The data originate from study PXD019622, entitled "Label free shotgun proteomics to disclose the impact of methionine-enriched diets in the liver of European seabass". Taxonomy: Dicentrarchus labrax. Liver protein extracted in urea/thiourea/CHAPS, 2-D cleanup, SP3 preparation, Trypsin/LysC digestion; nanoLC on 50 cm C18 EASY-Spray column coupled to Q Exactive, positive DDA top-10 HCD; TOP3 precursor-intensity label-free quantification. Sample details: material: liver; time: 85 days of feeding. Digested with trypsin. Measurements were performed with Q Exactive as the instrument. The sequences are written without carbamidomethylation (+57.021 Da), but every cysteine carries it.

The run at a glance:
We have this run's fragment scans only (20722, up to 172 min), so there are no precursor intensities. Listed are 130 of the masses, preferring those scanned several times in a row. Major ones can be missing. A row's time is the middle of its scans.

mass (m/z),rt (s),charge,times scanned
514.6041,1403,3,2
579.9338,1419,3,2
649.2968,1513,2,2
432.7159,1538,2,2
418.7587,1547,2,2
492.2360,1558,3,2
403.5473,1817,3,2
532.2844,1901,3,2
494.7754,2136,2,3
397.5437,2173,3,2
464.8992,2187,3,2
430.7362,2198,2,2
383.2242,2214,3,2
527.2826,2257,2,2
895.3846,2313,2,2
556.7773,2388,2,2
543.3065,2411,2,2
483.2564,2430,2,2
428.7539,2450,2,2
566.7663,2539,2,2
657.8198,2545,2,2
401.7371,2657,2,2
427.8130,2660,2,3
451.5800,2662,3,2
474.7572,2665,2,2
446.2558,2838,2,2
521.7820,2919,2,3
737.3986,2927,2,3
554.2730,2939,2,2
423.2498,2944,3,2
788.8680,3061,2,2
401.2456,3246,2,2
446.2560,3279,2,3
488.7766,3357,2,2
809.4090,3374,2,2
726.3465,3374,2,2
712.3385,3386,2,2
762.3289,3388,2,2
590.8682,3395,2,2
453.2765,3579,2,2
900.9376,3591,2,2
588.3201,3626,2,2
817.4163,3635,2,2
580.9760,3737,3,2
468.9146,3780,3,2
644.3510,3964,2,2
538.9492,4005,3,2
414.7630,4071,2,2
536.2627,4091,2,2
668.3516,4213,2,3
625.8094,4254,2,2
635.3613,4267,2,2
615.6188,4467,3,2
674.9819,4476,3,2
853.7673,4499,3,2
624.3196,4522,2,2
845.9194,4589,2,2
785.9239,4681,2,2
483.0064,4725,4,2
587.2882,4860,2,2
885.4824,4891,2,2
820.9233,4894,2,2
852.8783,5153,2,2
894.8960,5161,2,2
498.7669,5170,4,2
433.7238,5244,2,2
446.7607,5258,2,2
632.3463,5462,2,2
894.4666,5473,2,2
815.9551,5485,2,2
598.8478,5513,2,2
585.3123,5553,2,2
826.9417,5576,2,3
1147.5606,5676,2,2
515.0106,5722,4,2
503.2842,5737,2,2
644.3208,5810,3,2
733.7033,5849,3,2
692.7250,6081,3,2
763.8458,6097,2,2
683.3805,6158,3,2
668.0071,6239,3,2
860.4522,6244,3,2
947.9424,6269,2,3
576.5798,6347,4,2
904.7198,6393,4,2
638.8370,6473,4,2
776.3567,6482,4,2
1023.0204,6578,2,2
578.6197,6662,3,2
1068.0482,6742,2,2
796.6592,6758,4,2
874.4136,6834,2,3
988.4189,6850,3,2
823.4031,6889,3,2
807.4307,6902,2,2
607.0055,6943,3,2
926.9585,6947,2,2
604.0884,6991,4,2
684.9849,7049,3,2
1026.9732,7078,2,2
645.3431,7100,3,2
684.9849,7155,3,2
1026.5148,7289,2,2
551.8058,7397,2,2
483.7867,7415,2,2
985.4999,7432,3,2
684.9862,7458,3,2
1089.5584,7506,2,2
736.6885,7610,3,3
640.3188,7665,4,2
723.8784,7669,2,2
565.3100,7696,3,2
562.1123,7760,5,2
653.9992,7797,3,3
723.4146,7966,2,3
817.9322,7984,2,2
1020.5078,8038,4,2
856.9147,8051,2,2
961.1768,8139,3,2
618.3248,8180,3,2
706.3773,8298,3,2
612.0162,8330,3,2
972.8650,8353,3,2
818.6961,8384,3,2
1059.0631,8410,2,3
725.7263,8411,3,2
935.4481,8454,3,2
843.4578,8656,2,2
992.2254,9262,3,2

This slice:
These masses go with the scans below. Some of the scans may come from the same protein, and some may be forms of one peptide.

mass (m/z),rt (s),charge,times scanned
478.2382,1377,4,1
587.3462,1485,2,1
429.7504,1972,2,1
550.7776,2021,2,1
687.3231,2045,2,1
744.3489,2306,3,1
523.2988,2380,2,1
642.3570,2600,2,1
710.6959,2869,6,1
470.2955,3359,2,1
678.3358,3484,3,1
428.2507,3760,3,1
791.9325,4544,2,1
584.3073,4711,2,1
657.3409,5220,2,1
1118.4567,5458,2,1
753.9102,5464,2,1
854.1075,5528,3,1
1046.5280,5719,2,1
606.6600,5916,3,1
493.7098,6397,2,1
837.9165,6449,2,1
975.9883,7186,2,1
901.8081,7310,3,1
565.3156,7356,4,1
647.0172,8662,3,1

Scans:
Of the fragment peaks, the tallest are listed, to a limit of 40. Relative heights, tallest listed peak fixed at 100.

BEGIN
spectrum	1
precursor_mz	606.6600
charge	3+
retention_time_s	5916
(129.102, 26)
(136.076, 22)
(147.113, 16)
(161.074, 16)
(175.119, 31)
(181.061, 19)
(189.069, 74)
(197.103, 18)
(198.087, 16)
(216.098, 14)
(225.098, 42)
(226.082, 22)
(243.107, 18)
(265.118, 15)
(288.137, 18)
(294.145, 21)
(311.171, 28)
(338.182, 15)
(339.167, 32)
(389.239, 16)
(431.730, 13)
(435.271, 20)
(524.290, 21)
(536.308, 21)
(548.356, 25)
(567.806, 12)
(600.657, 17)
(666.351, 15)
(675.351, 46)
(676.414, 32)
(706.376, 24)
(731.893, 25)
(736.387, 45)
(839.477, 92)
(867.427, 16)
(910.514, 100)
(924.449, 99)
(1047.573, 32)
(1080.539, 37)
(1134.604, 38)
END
Proposed sequence: QNLLSQSHAYQLFLR
Est. probability: 0.99
Alternative assignments: nothing close
Protein: Spectrin beta chain (LOC127373463, A0A8C4HQD9)
Annotation:
immonium Y	136.08
y1	175.12
internal SQ-H2O	198.09
internal SQ	216.10
b2-H2O	225.10
b2-NH3	226.08
b2	243.11
b3-H2O	338.18
b3-NH3	339.17
y3	435.27
y8++	524.29
y4	548.36
y9++	567.81
parent-H2O+++	600.66
b6-H2O	666.35
y11++	675.35
y5	676.41
y12++	731.89
y6	839.48
y7	910.51
y8	1047.57
y9	1134.60
Probable co-eluting peptide: MGVGMAEFLEK, 2+, precursor 606.29. Ions: y1 147.11, b2 189.07, b3 288.14, y3 389.24, y4 536.31, y6 736.39, y7 867.43, y8 924.45, y10 1080.54

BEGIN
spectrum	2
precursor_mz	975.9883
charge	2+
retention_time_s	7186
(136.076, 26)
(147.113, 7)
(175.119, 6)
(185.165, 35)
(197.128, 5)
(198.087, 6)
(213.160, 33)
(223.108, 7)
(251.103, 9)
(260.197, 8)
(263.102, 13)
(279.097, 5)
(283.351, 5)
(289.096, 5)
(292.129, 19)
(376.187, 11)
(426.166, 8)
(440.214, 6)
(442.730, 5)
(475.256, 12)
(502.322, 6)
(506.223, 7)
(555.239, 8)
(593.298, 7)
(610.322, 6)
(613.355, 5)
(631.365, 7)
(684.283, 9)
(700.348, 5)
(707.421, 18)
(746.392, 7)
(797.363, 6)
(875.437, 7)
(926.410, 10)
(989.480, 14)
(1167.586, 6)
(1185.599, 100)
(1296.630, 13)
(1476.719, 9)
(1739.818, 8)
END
Proposed sequence: VLFDYQPVNEDELELK
Est. probability: 0.99
Alternative assignments: nothing close
Protein: Osteoclast-stimulating factor 1 (A0A8C4GUI1)
Annotation:
immonium Y	136.08
y1	147.11
a2	185.17
internal PV	197.13
b2	213.16
internal DY-CO	251.10
y2	260.20
internal FD	263.10
internal DY	279.10
internal YQ	292.13
internal LFD	376.19
internal FDY	426.17
internal PVNE	440.21
b4	475.26
y4	502.32
internal PVNED	555.24
y10++	593.30
y5-H2O	613.36
y5	631.37
internal PVNEDE	684.28
y6	746.39
y7	875.44
y8	989.48
y10-H2O	1167.59
y10	1185.60
y11-NH3	1296.63
y12	1476.72

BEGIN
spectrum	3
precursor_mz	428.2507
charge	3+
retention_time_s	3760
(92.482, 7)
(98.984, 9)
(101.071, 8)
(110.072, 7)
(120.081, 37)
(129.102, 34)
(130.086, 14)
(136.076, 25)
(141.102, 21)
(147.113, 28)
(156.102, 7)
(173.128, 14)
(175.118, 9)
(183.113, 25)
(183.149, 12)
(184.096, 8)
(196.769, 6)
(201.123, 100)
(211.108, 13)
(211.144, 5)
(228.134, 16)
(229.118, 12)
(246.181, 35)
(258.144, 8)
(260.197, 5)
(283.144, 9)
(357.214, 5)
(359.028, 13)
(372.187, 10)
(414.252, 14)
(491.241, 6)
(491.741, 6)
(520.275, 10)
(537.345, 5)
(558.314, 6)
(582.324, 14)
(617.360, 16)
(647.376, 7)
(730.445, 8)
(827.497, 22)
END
Proposed sequence: DLLNPIKQDVK
Est. probability: 0.99
Alternative assignments: nothing close
Protein: inorganic diphosphatase (ppa1b, A0A8C4EID5)
Annotation:
immonium Q	101.07
y1-H2O	129.10
y1-NH3	130.09
y1	147.11
internal PI-CO	183.15
a2	201.12
b2-H2O	211.11
internal PI	211.14
internal LN	228.13
b2	229.12
y2	246.18
y6-NH3++	357.21
internal KQD	372.19
y7++	414.25
internal PIKQD	582.32
y5	617.36
y6	730.45
y7	827.50

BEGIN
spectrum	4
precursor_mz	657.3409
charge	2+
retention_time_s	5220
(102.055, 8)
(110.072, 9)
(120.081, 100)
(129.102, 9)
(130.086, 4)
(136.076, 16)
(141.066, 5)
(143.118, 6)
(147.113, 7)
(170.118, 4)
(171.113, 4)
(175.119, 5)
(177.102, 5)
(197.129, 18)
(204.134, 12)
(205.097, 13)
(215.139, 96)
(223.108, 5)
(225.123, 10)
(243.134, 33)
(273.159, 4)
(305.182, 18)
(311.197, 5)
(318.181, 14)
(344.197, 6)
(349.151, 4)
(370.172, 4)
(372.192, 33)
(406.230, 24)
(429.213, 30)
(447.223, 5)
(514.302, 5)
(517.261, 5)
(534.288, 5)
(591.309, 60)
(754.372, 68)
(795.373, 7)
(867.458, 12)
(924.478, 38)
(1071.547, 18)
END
Proposed sequence: ELFGLYGQTTGK
Est. probability: 0.99
Alternative assignments: nothing close
Protein: small monomeric GTPase (sar1b, A0A8P4GLV9)
Annotation:
a1	102.06
immonium F	120.08
y1-H2O	129.10
y1-NH3	130.09
immonium Y	136.08
internal GL-CO	143.12
y1	147.11
internal GL	171.11
internal FG-CO	177.10
y2	204.13
internal FG	205.10
a2	215.14
b2-H2O	225.12
b2	243.13
y3	305.18
internal LFG	318.18
internal YGQ	349.15
b3-H2O	372.19
y4	406.23
b4-H2O	429.21
b4	447.22
y5-NH3	517.26
y5	534.29
y6	591.31
y7	754.37
y8	867.46
y9	924.48
y10	1071.55

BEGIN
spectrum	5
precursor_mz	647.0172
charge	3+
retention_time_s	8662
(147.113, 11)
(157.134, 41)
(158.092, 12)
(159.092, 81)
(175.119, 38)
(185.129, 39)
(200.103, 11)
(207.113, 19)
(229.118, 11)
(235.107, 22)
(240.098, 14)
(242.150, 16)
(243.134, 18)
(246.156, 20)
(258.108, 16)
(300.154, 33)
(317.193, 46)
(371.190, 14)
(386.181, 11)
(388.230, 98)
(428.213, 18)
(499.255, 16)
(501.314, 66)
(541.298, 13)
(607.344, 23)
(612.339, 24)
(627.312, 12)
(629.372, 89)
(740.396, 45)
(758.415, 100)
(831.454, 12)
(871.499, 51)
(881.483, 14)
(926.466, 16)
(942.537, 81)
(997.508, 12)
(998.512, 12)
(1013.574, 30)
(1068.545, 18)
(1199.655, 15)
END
Proposed sequence: IADLQAQWAALEQLAAAR
Est. probability: 0.99
Alternative assignments: nothing close
Protein: a variant or close relative of Spectrin beta chain (LOC127373463, A0A8C4HQD9)
Annotation:
a2	157.13
y1-NH3	158.09
immonium W	159.09
y1	175.12
b2	185.13
internal QA	200.10
internal DL	229.12
internal EQ-H2O	240.10
internal LQ	242.15
internal LE	243.13
y2	246.16
internal EQ	258.11
b3	300.15
y3	317.19
internal LEQ	371.19
internal AQW	386.18
y4	388.23
internal ADLQ	428.21
y5	501.31
b5	541.30
b6	612.34
y6	629.37
b7	740.40
y7	758.42
y8	871.50
b8	926.47
y9	942.54
b9	997.51
b9 iso1	998.51
y10	1013.57
b10	1068.55
y11	1199.66

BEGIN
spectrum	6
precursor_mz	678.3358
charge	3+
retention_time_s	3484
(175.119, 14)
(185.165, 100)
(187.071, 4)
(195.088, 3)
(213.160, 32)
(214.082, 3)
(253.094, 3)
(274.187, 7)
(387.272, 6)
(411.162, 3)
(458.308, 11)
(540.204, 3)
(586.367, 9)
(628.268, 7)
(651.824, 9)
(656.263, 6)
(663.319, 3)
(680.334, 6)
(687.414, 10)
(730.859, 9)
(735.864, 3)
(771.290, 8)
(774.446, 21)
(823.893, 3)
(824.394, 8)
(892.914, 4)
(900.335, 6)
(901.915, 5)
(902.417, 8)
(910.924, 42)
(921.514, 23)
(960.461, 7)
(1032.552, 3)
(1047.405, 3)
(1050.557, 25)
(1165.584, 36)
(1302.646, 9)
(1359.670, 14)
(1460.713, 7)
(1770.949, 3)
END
Proposed sequence: IVSSGETGHDEFSTQALVR
Est. probability: 0.99
Alternative assignments: nothing close
Protein: a variant or close relative of Spectrin beta chain (LOC127373463, A0A8C4HQD9)
Annotation:
y1	175.12
a2	185.17
internal GE	187.07
internal GH	195.09
b2	213.16
internal HD	253.09
y2	274.19
y3	387.27
internal TGHD	411.16
y4	458.31
y5	586.37
y11++	651.82
y12++	680.33
y6	687.41
y13++	730.86
y7	774.45
y15++	823.89
y17-H2O++	901.92
y17-NH3++	902.42
y17++	910.92
y8	921.51
y18++	960.46
y9-H2O	1032.55
y9	1050.56
y10	1165.58
y11	1302.65
y12	1359.67
y13	1460.71

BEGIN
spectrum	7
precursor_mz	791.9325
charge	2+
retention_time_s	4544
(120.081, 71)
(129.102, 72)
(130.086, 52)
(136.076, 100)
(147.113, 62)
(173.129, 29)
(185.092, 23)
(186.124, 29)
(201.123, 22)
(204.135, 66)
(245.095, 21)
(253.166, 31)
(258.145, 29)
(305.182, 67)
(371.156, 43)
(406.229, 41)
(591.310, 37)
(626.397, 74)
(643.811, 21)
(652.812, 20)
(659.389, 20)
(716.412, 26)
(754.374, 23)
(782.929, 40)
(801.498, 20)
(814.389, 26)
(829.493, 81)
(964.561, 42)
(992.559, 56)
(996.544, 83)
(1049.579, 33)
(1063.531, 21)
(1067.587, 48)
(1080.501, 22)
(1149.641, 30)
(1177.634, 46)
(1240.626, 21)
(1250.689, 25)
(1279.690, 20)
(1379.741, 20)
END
Compared with scan 4, this peptide measures about 269.18 Da heavier. Recurring here: scan 4's y1, y2, y3, y4, y6 and y7. Moved by the same mass: scan 4's b4 to 716.41 (b6 here).
Proposed sequence: LRELFGLYGQTTGK
Est. probability: 0.99
Alternative assignments: nothing close
Protein: small monomeric GTPase (sar1b, A0A8P4GLV9)
Annotation:
immonium F	120.08
y1-H2O	129.10
y1-NH3	130.09
immonium Y	136.08
y1	147.11
y2-H2O	186.12
y2	204.14
b2-NH3	253.17
y3	305.18
y4	406.23
y6	591.31
b5	659.39
b6	716.41
y7	754.37
parent-H2O++	782.93
a7	801.50
b7	829.49
a8	964.56
b8	992.56
b9	1049.58
a10	1149.64
b10	1177.63
b12	1379.74

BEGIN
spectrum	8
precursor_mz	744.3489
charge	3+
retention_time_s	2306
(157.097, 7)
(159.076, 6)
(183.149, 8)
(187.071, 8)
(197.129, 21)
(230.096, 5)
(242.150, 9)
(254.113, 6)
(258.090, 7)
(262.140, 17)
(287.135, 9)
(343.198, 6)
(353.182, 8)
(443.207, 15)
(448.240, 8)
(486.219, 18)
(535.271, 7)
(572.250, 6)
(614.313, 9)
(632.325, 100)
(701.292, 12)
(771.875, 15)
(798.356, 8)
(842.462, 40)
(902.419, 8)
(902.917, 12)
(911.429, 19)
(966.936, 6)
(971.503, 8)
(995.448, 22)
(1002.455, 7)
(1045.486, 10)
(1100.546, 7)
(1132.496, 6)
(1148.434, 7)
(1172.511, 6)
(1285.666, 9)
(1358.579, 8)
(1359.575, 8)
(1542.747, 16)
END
Proposed sequence: AAVGETCPCGKEEPIPSSVDK
Est. probability: 0.99
Alternative assignments: nothing close
Protein: inorganic diphosphatase (ppa1b, A0A8C4EID5)
Annotation:
internal VG	157.10
internal GE-CO	159.08
internal GE	187.07
internal CP-CO	230.10
b3	242.15
internal CP	258.09
y2	262.14
y3-H2O	343.20
internal PCGK	443.21
y4	448.24
internal PSSVD	486.22
y5	535.27
internal PCGKE	572.25
y6-H2O	614.31
y6	632.33
internal PCGKEE	701.29
y14++	771.88
y8	842.46
y16++	902.42
y16++ iso1	902.92
y17++	966.94
y9	971.50
y18++	995.45
y10	1100.55
y12	1285.67
y14	1542.75

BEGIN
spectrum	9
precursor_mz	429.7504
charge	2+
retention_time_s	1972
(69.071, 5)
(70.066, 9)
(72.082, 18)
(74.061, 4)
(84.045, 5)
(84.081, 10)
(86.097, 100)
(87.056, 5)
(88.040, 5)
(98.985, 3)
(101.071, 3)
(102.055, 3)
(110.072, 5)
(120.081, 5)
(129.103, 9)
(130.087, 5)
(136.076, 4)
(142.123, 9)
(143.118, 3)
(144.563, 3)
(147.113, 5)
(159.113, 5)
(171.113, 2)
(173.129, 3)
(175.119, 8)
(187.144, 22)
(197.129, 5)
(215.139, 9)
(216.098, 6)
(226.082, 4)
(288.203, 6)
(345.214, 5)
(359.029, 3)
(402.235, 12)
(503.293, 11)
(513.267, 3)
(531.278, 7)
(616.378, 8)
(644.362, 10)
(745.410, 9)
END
Proposed sequence: ITLEGPTK
Est. probability: 0.99
Alternative assignments: nothing close
Protein: Vigilin (hdlbpa, A0A8C4IMB9)
Annotation:
immonium P	70.07
immonium T	74.06
immonium E-H2O	84.05
immonium K-NH3	84.08
immonium L/I	86.10
immonium E	102.06
y1-H2O	129.10
y1-NH3	130.09
y1	147.11
a2	187.14
b2-H2O	197.13
b2	215.14
y3	345.21
y4	402.24
y5-H2O	513.27
y5	531.28
y6	644.36
y7	745.41

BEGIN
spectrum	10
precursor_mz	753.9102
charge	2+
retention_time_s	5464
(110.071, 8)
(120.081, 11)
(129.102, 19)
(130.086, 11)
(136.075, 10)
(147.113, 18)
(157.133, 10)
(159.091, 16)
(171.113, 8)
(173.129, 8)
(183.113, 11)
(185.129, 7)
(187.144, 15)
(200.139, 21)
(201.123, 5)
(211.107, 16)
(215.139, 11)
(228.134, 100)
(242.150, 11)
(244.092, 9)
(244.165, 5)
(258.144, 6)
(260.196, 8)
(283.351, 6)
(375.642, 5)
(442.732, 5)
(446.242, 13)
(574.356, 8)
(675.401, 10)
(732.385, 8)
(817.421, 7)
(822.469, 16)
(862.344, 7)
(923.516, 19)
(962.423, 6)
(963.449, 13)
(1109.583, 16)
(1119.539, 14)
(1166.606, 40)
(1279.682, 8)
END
Proposed sequence: INIGGETFTSQVIK
Est. probability: 0.99
Alternative assignments: nothing close
Protein: Extended synaptotagmin-1 (esyt1b, A0A8C4HT70)
Annotation:
immonium F	120.08
y1-H2O	129.10
y1-NH3	130.09
y1	147.11
internal IG	171.11
a2	200.14
b2-NH3	211.11
b2	228.13
internal GGE	244.09
y2	260.20
y5	574.36
y6	675.40
y7	822.47
y8	923.52
y10	1109.58
y11	1166.61
y12	1279.68

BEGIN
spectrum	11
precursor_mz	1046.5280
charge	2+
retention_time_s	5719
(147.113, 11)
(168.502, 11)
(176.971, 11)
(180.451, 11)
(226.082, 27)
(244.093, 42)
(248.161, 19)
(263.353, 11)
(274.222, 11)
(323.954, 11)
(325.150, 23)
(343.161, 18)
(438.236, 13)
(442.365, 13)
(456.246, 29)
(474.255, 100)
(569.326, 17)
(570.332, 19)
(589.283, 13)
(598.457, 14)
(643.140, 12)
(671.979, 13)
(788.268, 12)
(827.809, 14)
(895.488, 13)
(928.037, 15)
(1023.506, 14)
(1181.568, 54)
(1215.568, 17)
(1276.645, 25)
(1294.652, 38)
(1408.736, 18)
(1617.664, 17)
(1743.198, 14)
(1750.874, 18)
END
Proposed sequence: ENVPSGTLIGTYTAVDPETK
Est. probability: 0.90
Alternative assignments: nothing close
Protein: Desmocollin 1 (dsc2l, A0A8P4KHM2)
Annotation:
y1	147.11
b2-H2O	226.08
b2	244.09
y2	248.16
b3-H2O	325.15
b3	343.16
y4-H2O	456.25
y4	474.26
internal PSGTLI	569.33
y5	589.28
y9	1023.51
y11	1181.57
y12-H2O	1276.65
y12	1294.65

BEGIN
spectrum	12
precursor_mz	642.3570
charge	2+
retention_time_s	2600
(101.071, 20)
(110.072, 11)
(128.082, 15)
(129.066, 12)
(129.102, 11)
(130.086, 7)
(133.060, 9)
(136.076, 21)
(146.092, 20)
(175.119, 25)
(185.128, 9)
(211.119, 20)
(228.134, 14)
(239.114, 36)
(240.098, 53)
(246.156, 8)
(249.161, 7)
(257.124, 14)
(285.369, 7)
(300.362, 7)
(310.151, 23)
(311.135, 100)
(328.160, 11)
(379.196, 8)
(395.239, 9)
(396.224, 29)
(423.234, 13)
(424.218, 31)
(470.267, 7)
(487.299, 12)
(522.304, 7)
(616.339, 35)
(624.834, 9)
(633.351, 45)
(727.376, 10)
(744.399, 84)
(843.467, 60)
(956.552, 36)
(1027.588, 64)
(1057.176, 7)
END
Proposed sequence: QQALVQEQLAR
Est. probability: 0.99
Alternative assignments: nothing close
Protein: Coiled-coil-helix-coiled-coil-helix domain containing 6b (A0A8C4DQD6)
Annotation:
a1	101.07
y1	175.12
internal AL	185.13
internal VQ	228.13
b2-H2O	239.11
b2-NH3	240.10
y2	246.16
b2	257.12
b3-H2O	310.15
b3-NH3	311.14
b3	328.16
b4-H2O	423.23
b4-NH3	424.22
y4-NH3	470.27
y4	487.30
b5-H2O	522.30
y5	616.34
parent-H2O++	633.35
y6-NH3	727.38
y6	744.40
y7	843.47
y8	956.55
y9	1027.59

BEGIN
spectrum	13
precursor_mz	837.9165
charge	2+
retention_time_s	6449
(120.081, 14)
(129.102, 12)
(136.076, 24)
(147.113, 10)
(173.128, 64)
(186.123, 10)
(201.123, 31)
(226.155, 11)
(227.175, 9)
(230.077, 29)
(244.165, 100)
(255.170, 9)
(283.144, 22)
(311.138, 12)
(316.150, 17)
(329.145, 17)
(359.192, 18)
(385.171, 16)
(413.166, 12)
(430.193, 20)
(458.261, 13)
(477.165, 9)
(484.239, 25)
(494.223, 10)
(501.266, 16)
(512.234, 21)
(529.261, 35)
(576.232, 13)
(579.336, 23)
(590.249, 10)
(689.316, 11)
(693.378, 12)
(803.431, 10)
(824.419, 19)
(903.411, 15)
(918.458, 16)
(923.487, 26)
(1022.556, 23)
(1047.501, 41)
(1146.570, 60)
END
Proposed sequence: SLDNVVEDTMIVDPK
Est. probability: 0.99
Alternative assignments: nothing close
Protein: Vigilin (hdlbpa, A0A8C4IMB9)
Annotation:
y1-H2O	129.10
y1	147.11
a2	173.13
b2	201.12
y2-H2O	226.16
internal DN	230.08
y2	244.17
b3	316.15
internal DNV	329.15
y3	359.19
b4-NH3	413.17
b4	430.19
y4	458.26
internal EDTM	477.17
a5	501.27
b5-NH3	512.23
b5	529.26
y7	803.43
y8	918.46
y9	1047.50
y10	1146.57

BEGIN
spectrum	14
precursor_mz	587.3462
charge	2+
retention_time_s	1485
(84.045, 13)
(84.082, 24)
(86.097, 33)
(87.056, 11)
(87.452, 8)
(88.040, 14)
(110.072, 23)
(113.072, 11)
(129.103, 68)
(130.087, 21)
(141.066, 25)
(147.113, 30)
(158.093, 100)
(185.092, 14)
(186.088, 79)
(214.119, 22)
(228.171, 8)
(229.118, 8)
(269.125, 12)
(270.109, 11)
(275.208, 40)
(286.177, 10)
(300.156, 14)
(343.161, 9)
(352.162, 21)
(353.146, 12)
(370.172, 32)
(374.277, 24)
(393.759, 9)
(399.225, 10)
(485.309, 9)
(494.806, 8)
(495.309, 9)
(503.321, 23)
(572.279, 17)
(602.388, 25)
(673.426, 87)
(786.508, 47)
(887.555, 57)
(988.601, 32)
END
Proposed sequence: NATTIAVEVKK
Est. probability: 0.99
Alternative assignments: nothing close
Protein: Vigilin (hdlbpa, A0A8C4IMB9)
Annotation:
immonium E-H2O	84.05
immonium K-NH3	84.08
immonium L/I	86.10
a1	87.06
y1-H2O	129.10
y1-NH3	130.09
y1	147.11
a2	158.09
b2	186.09
internal VK	228.17
internal VE	229.12
b3-H2O	269.13
b3-NH3	270.11
y2	275.21
internal TIA	286.18
internal AVE	300.16
b4-H2O	370.17
y3	374.28
y7++	393.76
internal AVEV	399.23
y4-H2O	485.31
y9++	494.81
y9++ iso1	495.31
y4	503.32
y5	602.39
y6	673.43
y7	786.51
y8	887.56
y9	988.60

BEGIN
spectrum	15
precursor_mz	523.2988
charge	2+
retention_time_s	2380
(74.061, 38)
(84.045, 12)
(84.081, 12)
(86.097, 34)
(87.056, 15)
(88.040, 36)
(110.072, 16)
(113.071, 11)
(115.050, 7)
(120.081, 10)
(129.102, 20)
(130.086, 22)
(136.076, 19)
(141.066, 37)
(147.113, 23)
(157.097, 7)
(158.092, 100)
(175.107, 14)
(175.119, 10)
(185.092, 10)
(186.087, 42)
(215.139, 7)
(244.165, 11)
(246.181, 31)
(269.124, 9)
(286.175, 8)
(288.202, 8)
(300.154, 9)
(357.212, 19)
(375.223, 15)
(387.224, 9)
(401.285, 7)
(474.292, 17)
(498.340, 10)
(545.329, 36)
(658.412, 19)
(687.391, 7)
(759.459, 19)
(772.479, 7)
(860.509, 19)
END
Against scan 14, this peptide measures about 128.09 Da lighter. Recurring here: that scan's b2 and y1. Moved by the same mass: scan 14's y3 to 246.18 (y2 here), y4 to 375.22 (y3 here), y5 to 474.29 (y4 here), y6 to 545.33 (y5 here), y7 to 658.41 (y6 here).
Proposed sequence: NATTIAVEVK
Est. probability: 0.99
Alternative assignments: nothing close
Protein: Vigilin (hdlbpa, A0A8C4IMB9)
Annotation:
immonium T	74.06
immonium E-H2O	84.05
immonium K-NH3	84.08
immonium L/I	86.10
a1	87.06
y1-H2O	129.10
y1-NH3	130.09
y1	147.11
a2	158.09
b2	186.09
internal TI	215.14
y2	246.18
b3-H2O	269.12
internal TIA	286.18
internal AVE	300.15
y3-H2O	357.21
y3	375.22
internal ATTI	387.22
y4	474.29
y5	545.33
y6	658.41
y7	759.46
y8	860.51

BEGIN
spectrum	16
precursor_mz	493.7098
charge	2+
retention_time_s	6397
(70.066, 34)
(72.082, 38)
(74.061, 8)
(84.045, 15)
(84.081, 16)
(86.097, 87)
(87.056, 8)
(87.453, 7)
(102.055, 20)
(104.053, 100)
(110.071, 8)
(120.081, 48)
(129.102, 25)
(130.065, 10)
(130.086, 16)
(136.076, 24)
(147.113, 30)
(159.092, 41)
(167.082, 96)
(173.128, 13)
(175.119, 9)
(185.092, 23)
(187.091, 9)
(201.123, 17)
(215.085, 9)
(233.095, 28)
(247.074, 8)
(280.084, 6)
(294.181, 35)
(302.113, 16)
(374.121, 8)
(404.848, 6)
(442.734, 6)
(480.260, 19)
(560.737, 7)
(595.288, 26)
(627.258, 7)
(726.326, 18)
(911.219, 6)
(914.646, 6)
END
Proposed sequence: EMMDWFK
Est. probability: 0.99
Alternative assignments: nothing close
Protein: Serine/threonine-protein phosphatase (ppp5c, A0A8C4EX01)
Annotation:
immonium E-H2O	84.05
immonium K-NH3	84.08
a1	102.06
immonium M	104.05
immonium F	120.08
y1-H2O	129.10
y1-NH3	130.09
y1	147.11
immonium W	159.09
a2	233.10
internal MD	247.07
y2	294.18
internal DW	302.11
b3-H2O	374.12
y3	480.26
y4	595.29
y5	726.33

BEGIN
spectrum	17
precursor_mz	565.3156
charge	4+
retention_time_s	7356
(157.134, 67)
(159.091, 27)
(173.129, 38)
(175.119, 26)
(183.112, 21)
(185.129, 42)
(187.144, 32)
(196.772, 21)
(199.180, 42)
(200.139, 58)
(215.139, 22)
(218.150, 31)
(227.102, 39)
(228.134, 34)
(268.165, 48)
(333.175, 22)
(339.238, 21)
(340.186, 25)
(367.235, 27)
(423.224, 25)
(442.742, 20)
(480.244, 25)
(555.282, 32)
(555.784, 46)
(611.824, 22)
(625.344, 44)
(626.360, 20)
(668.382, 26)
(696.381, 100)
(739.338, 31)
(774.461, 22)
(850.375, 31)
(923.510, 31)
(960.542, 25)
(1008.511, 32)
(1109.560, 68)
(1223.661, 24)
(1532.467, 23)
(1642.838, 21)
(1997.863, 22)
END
Proposed sequence: FGHLGLAINLITSEDRFNLK
Est. probability: 0.90
Alternative assignments: nothing close
Protein: RNA helicase (A0A8C4E7A0)
Annotation:
y9++	555.28
y10++	611.82
b6	625.34
b7	696.38
b9	923.51
y8	1008.51
y9	1109.56

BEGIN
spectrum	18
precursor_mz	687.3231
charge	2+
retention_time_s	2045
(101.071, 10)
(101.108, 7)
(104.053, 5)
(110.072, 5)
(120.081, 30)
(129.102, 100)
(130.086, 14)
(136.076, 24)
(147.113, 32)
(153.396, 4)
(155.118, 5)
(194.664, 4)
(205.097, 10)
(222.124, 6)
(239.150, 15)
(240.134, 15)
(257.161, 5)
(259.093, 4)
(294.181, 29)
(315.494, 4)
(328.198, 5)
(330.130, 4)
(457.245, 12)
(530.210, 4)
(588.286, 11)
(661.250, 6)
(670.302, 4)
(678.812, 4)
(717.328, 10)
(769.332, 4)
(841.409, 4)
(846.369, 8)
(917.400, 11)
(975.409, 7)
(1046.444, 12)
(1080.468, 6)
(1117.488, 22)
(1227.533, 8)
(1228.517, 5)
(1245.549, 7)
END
Proposed sequence: KQAAEEEMYFK
Est. probability: 0.99
Alternative assignments: nothing close
Protein: ATPase inhibitor, mitochondrial (atp5if1b, A0A8P4KCX9)
Annotation:
immonium Q	101.07
a1	101.11
immonium M	104.05
immonium F	120.08
y1-H2O	129.10
y1-NH3	130.09
immonium Y	136.08
y1	147.11
b2-H2O	239.15
b2-NH3	240.13
b2	257.16
internal EE	259.09
y2	294.18
b3	328.20
internal AEE	330.13
y3	457.25
y4	588.29
parent-NH3++	678.81
y5	717.33
b7-NH3	769.33
y6	846.37
b8	917.40
y7	975.41
y8	1046.44
b9	1080.47
y9	1117.49
b10	1227.53
y10-NH3	1228.52
y10	1245.55

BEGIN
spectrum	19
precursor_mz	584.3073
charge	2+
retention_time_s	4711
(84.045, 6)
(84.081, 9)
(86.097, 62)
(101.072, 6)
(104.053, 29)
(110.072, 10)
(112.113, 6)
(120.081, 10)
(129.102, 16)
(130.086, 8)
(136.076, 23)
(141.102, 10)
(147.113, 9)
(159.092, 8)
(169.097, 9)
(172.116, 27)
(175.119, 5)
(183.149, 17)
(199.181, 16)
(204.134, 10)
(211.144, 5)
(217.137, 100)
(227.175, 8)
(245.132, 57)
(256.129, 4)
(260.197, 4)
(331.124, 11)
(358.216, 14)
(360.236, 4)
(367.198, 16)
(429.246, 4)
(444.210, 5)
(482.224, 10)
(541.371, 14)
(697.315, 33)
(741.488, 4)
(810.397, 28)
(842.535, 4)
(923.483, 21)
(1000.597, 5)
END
Proposed sequence: MLLLSQDYGK
Est. probability: 0.99
Alternative assignments: nothing close
Protein: Spectrin beta chain (LOC127373463, A0A8C4HQD9)
Annotation:
immonium Q-NH3	84.05
immonium K-NH3	84.08
immonium L/I	86.10
immonium Q	101.07
immonium M	104.05
y1-H2O	129.10
y1-NH3	130.09
immonium Y	136.08
y1	147.11
internal LL-CO	199.18
y2	204.13
a2	217.14
internal LL	227.18
b2	245.13
internal SQD	331.12
b3	358.22
y3	367.20
internal LSQD	444.21
y4	482.22
y6	697.32
y7	810.40
y8	923.48
Probable co-eluting peptide: APSATSIPAILK, 2+, precursor 584.85. Ions: b2 169.10, b3 256.13, y2 260.20, y5 541.37, y7 741.49, y8 842.54, y10 1000.60

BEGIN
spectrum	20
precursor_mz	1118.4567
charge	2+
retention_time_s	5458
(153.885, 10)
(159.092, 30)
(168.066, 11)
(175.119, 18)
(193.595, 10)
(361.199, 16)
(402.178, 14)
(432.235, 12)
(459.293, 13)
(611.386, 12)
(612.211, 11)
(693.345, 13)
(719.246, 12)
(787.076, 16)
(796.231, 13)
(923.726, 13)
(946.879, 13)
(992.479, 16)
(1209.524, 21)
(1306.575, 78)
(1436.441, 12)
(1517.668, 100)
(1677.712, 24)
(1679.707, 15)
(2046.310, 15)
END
Proposed sequence: AGDWECPNPGCGNQNFAWR
Est. probability: 0.99
Alternative assignments: nothing close
Protein: EWS RNA-binding protein 1b (ewsr1b, A0A8C4ID38)
Annotation:
immonium W	159.09
y1	175.12
y2	361.20
y3	432.24
y5	693.35
b6	719.25
y8	992.48
y10	1209.52
y11	1306.58
y13	1517.67
y14	1677.71

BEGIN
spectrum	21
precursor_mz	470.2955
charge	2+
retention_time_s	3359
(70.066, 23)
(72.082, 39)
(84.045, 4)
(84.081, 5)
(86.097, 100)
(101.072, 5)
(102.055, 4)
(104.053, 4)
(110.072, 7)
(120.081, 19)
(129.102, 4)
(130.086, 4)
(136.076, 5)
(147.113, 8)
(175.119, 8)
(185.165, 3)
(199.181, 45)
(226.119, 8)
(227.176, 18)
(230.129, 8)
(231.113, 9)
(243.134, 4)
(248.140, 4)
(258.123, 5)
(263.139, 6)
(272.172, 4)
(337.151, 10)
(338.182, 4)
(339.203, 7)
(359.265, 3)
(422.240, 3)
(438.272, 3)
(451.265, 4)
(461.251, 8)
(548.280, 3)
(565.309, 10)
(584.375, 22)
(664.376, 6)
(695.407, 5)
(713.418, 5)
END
Proposed sequence: LLEPQIVK
Est. probability: 0.90
Alternative assignments: nothing close
Protein: Regulator of chromosome condensation 1 (A0A8C4HCI0)
Annotation:
immonium P	70.07
immonium V	72.08
immonium E-H2O	84.05
immonium K-NH3	84.08
immonium L/I	86.10
immonium Q	101.07
immonium E	102.06
y1-H2O	129.10
y1-NH3	130.09
y1	147.11
a2	199.18
internal PQ	226.12
b2	227.18
internal LE	243.13
internal PQI	339.20
y3	359.27
internal PQIV	438.27
y5	584.38
y6-H2O	695.41
y6	713.42

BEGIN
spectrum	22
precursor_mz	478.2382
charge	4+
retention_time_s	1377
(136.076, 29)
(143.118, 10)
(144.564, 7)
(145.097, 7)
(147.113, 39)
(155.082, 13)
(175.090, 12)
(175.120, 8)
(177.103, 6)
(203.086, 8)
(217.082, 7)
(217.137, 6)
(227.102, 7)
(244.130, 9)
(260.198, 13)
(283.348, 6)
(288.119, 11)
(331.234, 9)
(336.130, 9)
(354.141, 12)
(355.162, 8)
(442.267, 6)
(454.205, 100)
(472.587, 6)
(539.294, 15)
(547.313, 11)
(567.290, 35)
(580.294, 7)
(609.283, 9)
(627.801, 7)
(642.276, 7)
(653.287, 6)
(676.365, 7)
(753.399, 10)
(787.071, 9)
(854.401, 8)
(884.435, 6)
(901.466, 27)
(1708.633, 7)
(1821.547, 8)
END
Proposed sequence: EADRLASEHPEQSEAIK
Est. probability: 0.90
Alternative assignments: nothing close
Protein: Spectrin beta chain (LOC127373463, A0A8C4HQD9)
Annotation:
y1	147.11
internal SE	217.08
internal PE	227.10
y2	260.20
a3	288.12
y3	331.23
internal SEH-H2O	336.13
internal SEH	354.14
internal PEQ	355.16
y4-H2O	442.27
b4-H2O	454.21
y5	547.31
b5-H2O	567.29
b11-H2O++	609.28
y11++	627.80
internal PEQSEA	642.28
b8-H2O	854.40
y8-NH3	884.44
y8	901.47

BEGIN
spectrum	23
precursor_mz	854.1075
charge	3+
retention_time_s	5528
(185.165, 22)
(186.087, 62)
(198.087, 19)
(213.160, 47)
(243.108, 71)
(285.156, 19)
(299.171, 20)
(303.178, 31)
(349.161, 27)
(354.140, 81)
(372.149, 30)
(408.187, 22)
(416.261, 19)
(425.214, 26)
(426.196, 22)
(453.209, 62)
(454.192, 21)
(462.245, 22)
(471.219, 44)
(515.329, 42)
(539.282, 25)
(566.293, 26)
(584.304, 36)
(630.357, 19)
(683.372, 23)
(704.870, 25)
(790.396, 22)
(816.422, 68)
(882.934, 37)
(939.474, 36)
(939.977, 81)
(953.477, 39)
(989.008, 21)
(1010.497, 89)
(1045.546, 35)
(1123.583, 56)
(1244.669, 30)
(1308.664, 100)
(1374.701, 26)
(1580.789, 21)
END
Proposed sequence: EGGQVLVLGQGDVGQLGHGEDVIQR
Est. probability: 0.99
Alternative assignments: nothing close
Protein: Regulator of chromosome condensation 1 (A0A8C4HCI0)
Annotation:
internal VL-CO	185.17
internal GQ	186.09
internal VL	213.16
internal GGQ	243.11
internal GQV	285.16
internal LGQ	299.17
y2	303.18
b4-H2O	354.14
b4	372.15
y3	416.26
b5-H2O	453.21
b5-NH3	454.19
b5	471.22
y4	515.33
b6-H2O	566.29
b6	584.30
y5	630.36
b7	683.37
y15++	790.40
y7	816.42
y17++	882.93
y18++	939.47
y18++ iso1	939.98
y8	953.48
y19++	989.01
y9	1010.50
y20++	1045.55
y10	1123.58
y12	1308.66

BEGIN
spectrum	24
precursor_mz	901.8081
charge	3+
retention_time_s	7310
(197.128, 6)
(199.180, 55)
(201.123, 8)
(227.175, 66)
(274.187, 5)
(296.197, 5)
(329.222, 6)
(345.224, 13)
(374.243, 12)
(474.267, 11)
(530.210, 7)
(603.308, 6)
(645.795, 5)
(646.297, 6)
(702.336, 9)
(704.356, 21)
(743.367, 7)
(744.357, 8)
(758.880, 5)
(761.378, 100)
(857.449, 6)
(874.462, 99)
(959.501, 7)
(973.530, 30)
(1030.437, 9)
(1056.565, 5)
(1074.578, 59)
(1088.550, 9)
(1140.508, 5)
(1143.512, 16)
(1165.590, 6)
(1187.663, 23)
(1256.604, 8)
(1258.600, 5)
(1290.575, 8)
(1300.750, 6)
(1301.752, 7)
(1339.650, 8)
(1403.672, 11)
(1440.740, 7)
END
Proposed sequence: IIFPTSEDKDQELITVIGTEEAVR
Est. probability: 0.99
Alternative assignments: nothing close
Protein: Vigilin (hdlbpa, A0A8C4IMB9)
Annotation:
a2	199.18
internal TV	201.12
b2	227.18
y2	274.19
y3	345.22
b3	374.24
y4	474.27
internal PTSED	530.21
y5	603.31
b12++	702.34
y6	704.36
y7-H2O	743.37
y7-NH3	744.36
b13++	758.88
y7	761.38
y8	874.46
y9	973.53
y10-H2O	1056.57
y10	1074.58
y21++	1165.59
y11	1187.66
b11-H2O	1256.60
y12	1300.75
y12 iso1	1301.75
b12	1403.67

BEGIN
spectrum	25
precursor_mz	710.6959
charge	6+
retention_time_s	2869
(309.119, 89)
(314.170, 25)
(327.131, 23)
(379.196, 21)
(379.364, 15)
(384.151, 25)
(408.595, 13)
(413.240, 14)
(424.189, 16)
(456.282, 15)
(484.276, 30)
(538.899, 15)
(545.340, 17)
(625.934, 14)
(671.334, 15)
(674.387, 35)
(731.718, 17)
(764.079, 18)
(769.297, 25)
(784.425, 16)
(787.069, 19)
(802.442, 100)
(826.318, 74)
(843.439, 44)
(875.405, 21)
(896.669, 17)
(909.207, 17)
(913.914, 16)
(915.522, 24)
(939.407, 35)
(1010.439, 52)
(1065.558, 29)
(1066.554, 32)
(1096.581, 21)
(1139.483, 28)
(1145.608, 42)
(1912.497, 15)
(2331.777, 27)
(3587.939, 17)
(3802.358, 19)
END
Proposed sequence: ESQGSDSSKPPLSPTESQKPPPSPKPTGPSTTEIQEEIRK
Est. probability: 0.60
Alternative assignments: nothing close
Protein: Coiled-coil-helix-coiled-coil-helix domain containing 6b (A0A8C4DQD6), if the peptide is right
Annotation:
b3-H2O	327.13
internal PPPS	379.20
b4-H2O	384.15
y4	545.34
internal PTESQK	671.33
y5	674.39
y6-H2O	784.43
y6	802.44
y15++	843.44
y7	915.52
y20++	1096.58
y9	1145.61

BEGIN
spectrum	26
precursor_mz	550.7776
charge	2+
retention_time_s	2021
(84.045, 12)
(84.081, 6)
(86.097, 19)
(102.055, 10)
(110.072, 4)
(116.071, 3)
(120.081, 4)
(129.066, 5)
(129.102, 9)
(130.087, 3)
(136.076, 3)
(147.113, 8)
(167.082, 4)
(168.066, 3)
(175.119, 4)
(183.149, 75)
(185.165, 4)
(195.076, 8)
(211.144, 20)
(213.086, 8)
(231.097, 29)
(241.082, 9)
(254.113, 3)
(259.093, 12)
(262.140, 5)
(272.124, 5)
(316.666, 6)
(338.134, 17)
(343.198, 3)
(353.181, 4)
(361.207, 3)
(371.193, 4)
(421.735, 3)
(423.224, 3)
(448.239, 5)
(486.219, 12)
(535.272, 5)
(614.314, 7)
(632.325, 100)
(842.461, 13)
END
Against scan 8, the neutral mass is about 1130.48 Da lighter. The peaks in common include that scan's y2, y4, y5, y6 and y8.
Proposed sequence: EEPIPSSVDK
Est. probability: 0.99
Alternative assignments: nothing close
Protein: inorganic diphosphatase (ppa1b, A0A8C4EID5)
Annotation:
immonium E-H2O	84.05
immonium K-NH3	84.08
immonium L/I	86.10
a1	102.06
y1-H2O	129.10
y1-NH3	130.09
y1	147.11
internal PI-CO	183.15
internal PI	211.14
a2	231.10
b2-H2O	241.08
internal PSS-H2O	254.11
b2	259.09
y2	262.14
internal PSS	272.12
y6++	316.67
b3-H2O	338.13
y3-H2O	343.20
y3	361.21
internal PSSV	371.19
y8++	421.74
y4	448.24
internal PSSVD	486.22
y5	535.27
y6-H2O	614.31
y6	632.33
y8	842.46

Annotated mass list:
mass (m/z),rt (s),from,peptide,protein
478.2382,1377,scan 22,EADRLASEHPEQSEAIK,Spectrin beta chain (A0A8C4HQD9)
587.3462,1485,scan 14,NATTIAVEVKK,hdlbpa
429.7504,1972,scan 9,ITLEGPTK,hdlbpa
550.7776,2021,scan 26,EEPIPSSVDK,ppa1b
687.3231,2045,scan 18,KQAAEEEMYFK,atp5if1b
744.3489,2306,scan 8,AAVGETCPCGKEEPIPSSVDK,ppa1b
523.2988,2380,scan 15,NATTIAVEVK,hdlbpa
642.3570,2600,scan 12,QQALVQEQLAR,Coiled-coil-helix-coiled-coil-helix domain containing 6b (A0A8C4DQD6)
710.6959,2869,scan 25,ESQGSDSSKPPLSPTESQKPPPSPKPTGPSTTEIQEEIRK (uncertain),"Coiled-coil-helix-coiled-coil-helix domain containing 6b (A0A8C4DQD6), if the peptide is right"
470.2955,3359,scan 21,LLEPQIVK,Regulator of chromosome condensation 1 (A0A8C4HCI0)
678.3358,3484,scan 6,IVSSGETGHDEFSTQALVR,a variant or close relative of Spectrin beta chain (A0A8C4HQD9)
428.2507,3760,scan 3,DLLNPIKQDVK,ppa1b
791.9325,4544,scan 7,LRELFGLYGQTTGK,sar1b
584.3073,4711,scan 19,MLLLSQDYGK,Spectrin beta chain (A0A8C4HQD9)
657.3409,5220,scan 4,ELFGLYGQTTGK,sar1b
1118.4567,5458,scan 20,AGDWECPNPGCGNQNFAWR,ewsr1b
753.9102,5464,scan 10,INIGGETFTSQVIK,esyt1b
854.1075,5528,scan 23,EGGQVLVLGQGDVGQLGHGEDVIQR,Regulator of chromosome condensation 1 (A0A8C4HCI0)
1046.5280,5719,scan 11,ENVPSGTLIGTYTAVDPETK,dsc2l
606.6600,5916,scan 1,QNLLSQSHAYQLFLR,Spectrin beta chain (A0A8C4HQD9)
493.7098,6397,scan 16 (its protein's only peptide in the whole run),EMMDWFK,ppp5c (rests on one peptide)
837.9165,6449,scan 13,SLDNVVEDTMIVDPK,hdlbpa
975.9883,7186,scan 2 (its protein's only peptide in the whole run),VLFDYQPVNEDELELK,Osteoclast-stimulating factor 1 (A0A8C4GUI1) (rests on one peptide)
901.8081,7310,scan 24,IIFPTSEDKDQELITVIGTEEAVR,hdlbpa
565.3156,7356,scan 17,FGHLGLAINLITSEDRFNLK,RNA helicase (A0A8C4E7A0)
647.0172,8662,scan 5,IADLQAQWAALEQLAAAR,a variant or close relative of Spectrin beta chain (A0A8C4HQD9)

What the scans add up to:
- Scans 1, 5, 6, 19 and 22: 5 peptides of Spectrin beta chain (LOC127373463, A0A8C4HQD9) or of its close relatives.
- Scans 3, 8 and 26: 3 peptides of inorganic diphosphatase (ppa1b, A0A8C4EID5). These scans cover residues 65-75 and 264-284 of its 291 residues.
- Scans 4 and 7: 2 peptides of small monomeric GTPase (sar1b, A0A8P4GLV9). These scans cover residues 147-160 of its 198 residues.
- Scans 9, 13, 14, 15 and 24: 5 peptides of Vigilin (hdlbpa, A0A8C4IMB9). These scans cover residues 292-302, 406-413, 759-782 and 794-808 of its 1280 residues.
- Scans 21 and 23: 2 peptides of Regulator of chromosome condensation 1 (A0A8C4HCI0). These scans cover residues 10-34 and 200-207 of its 393 residues.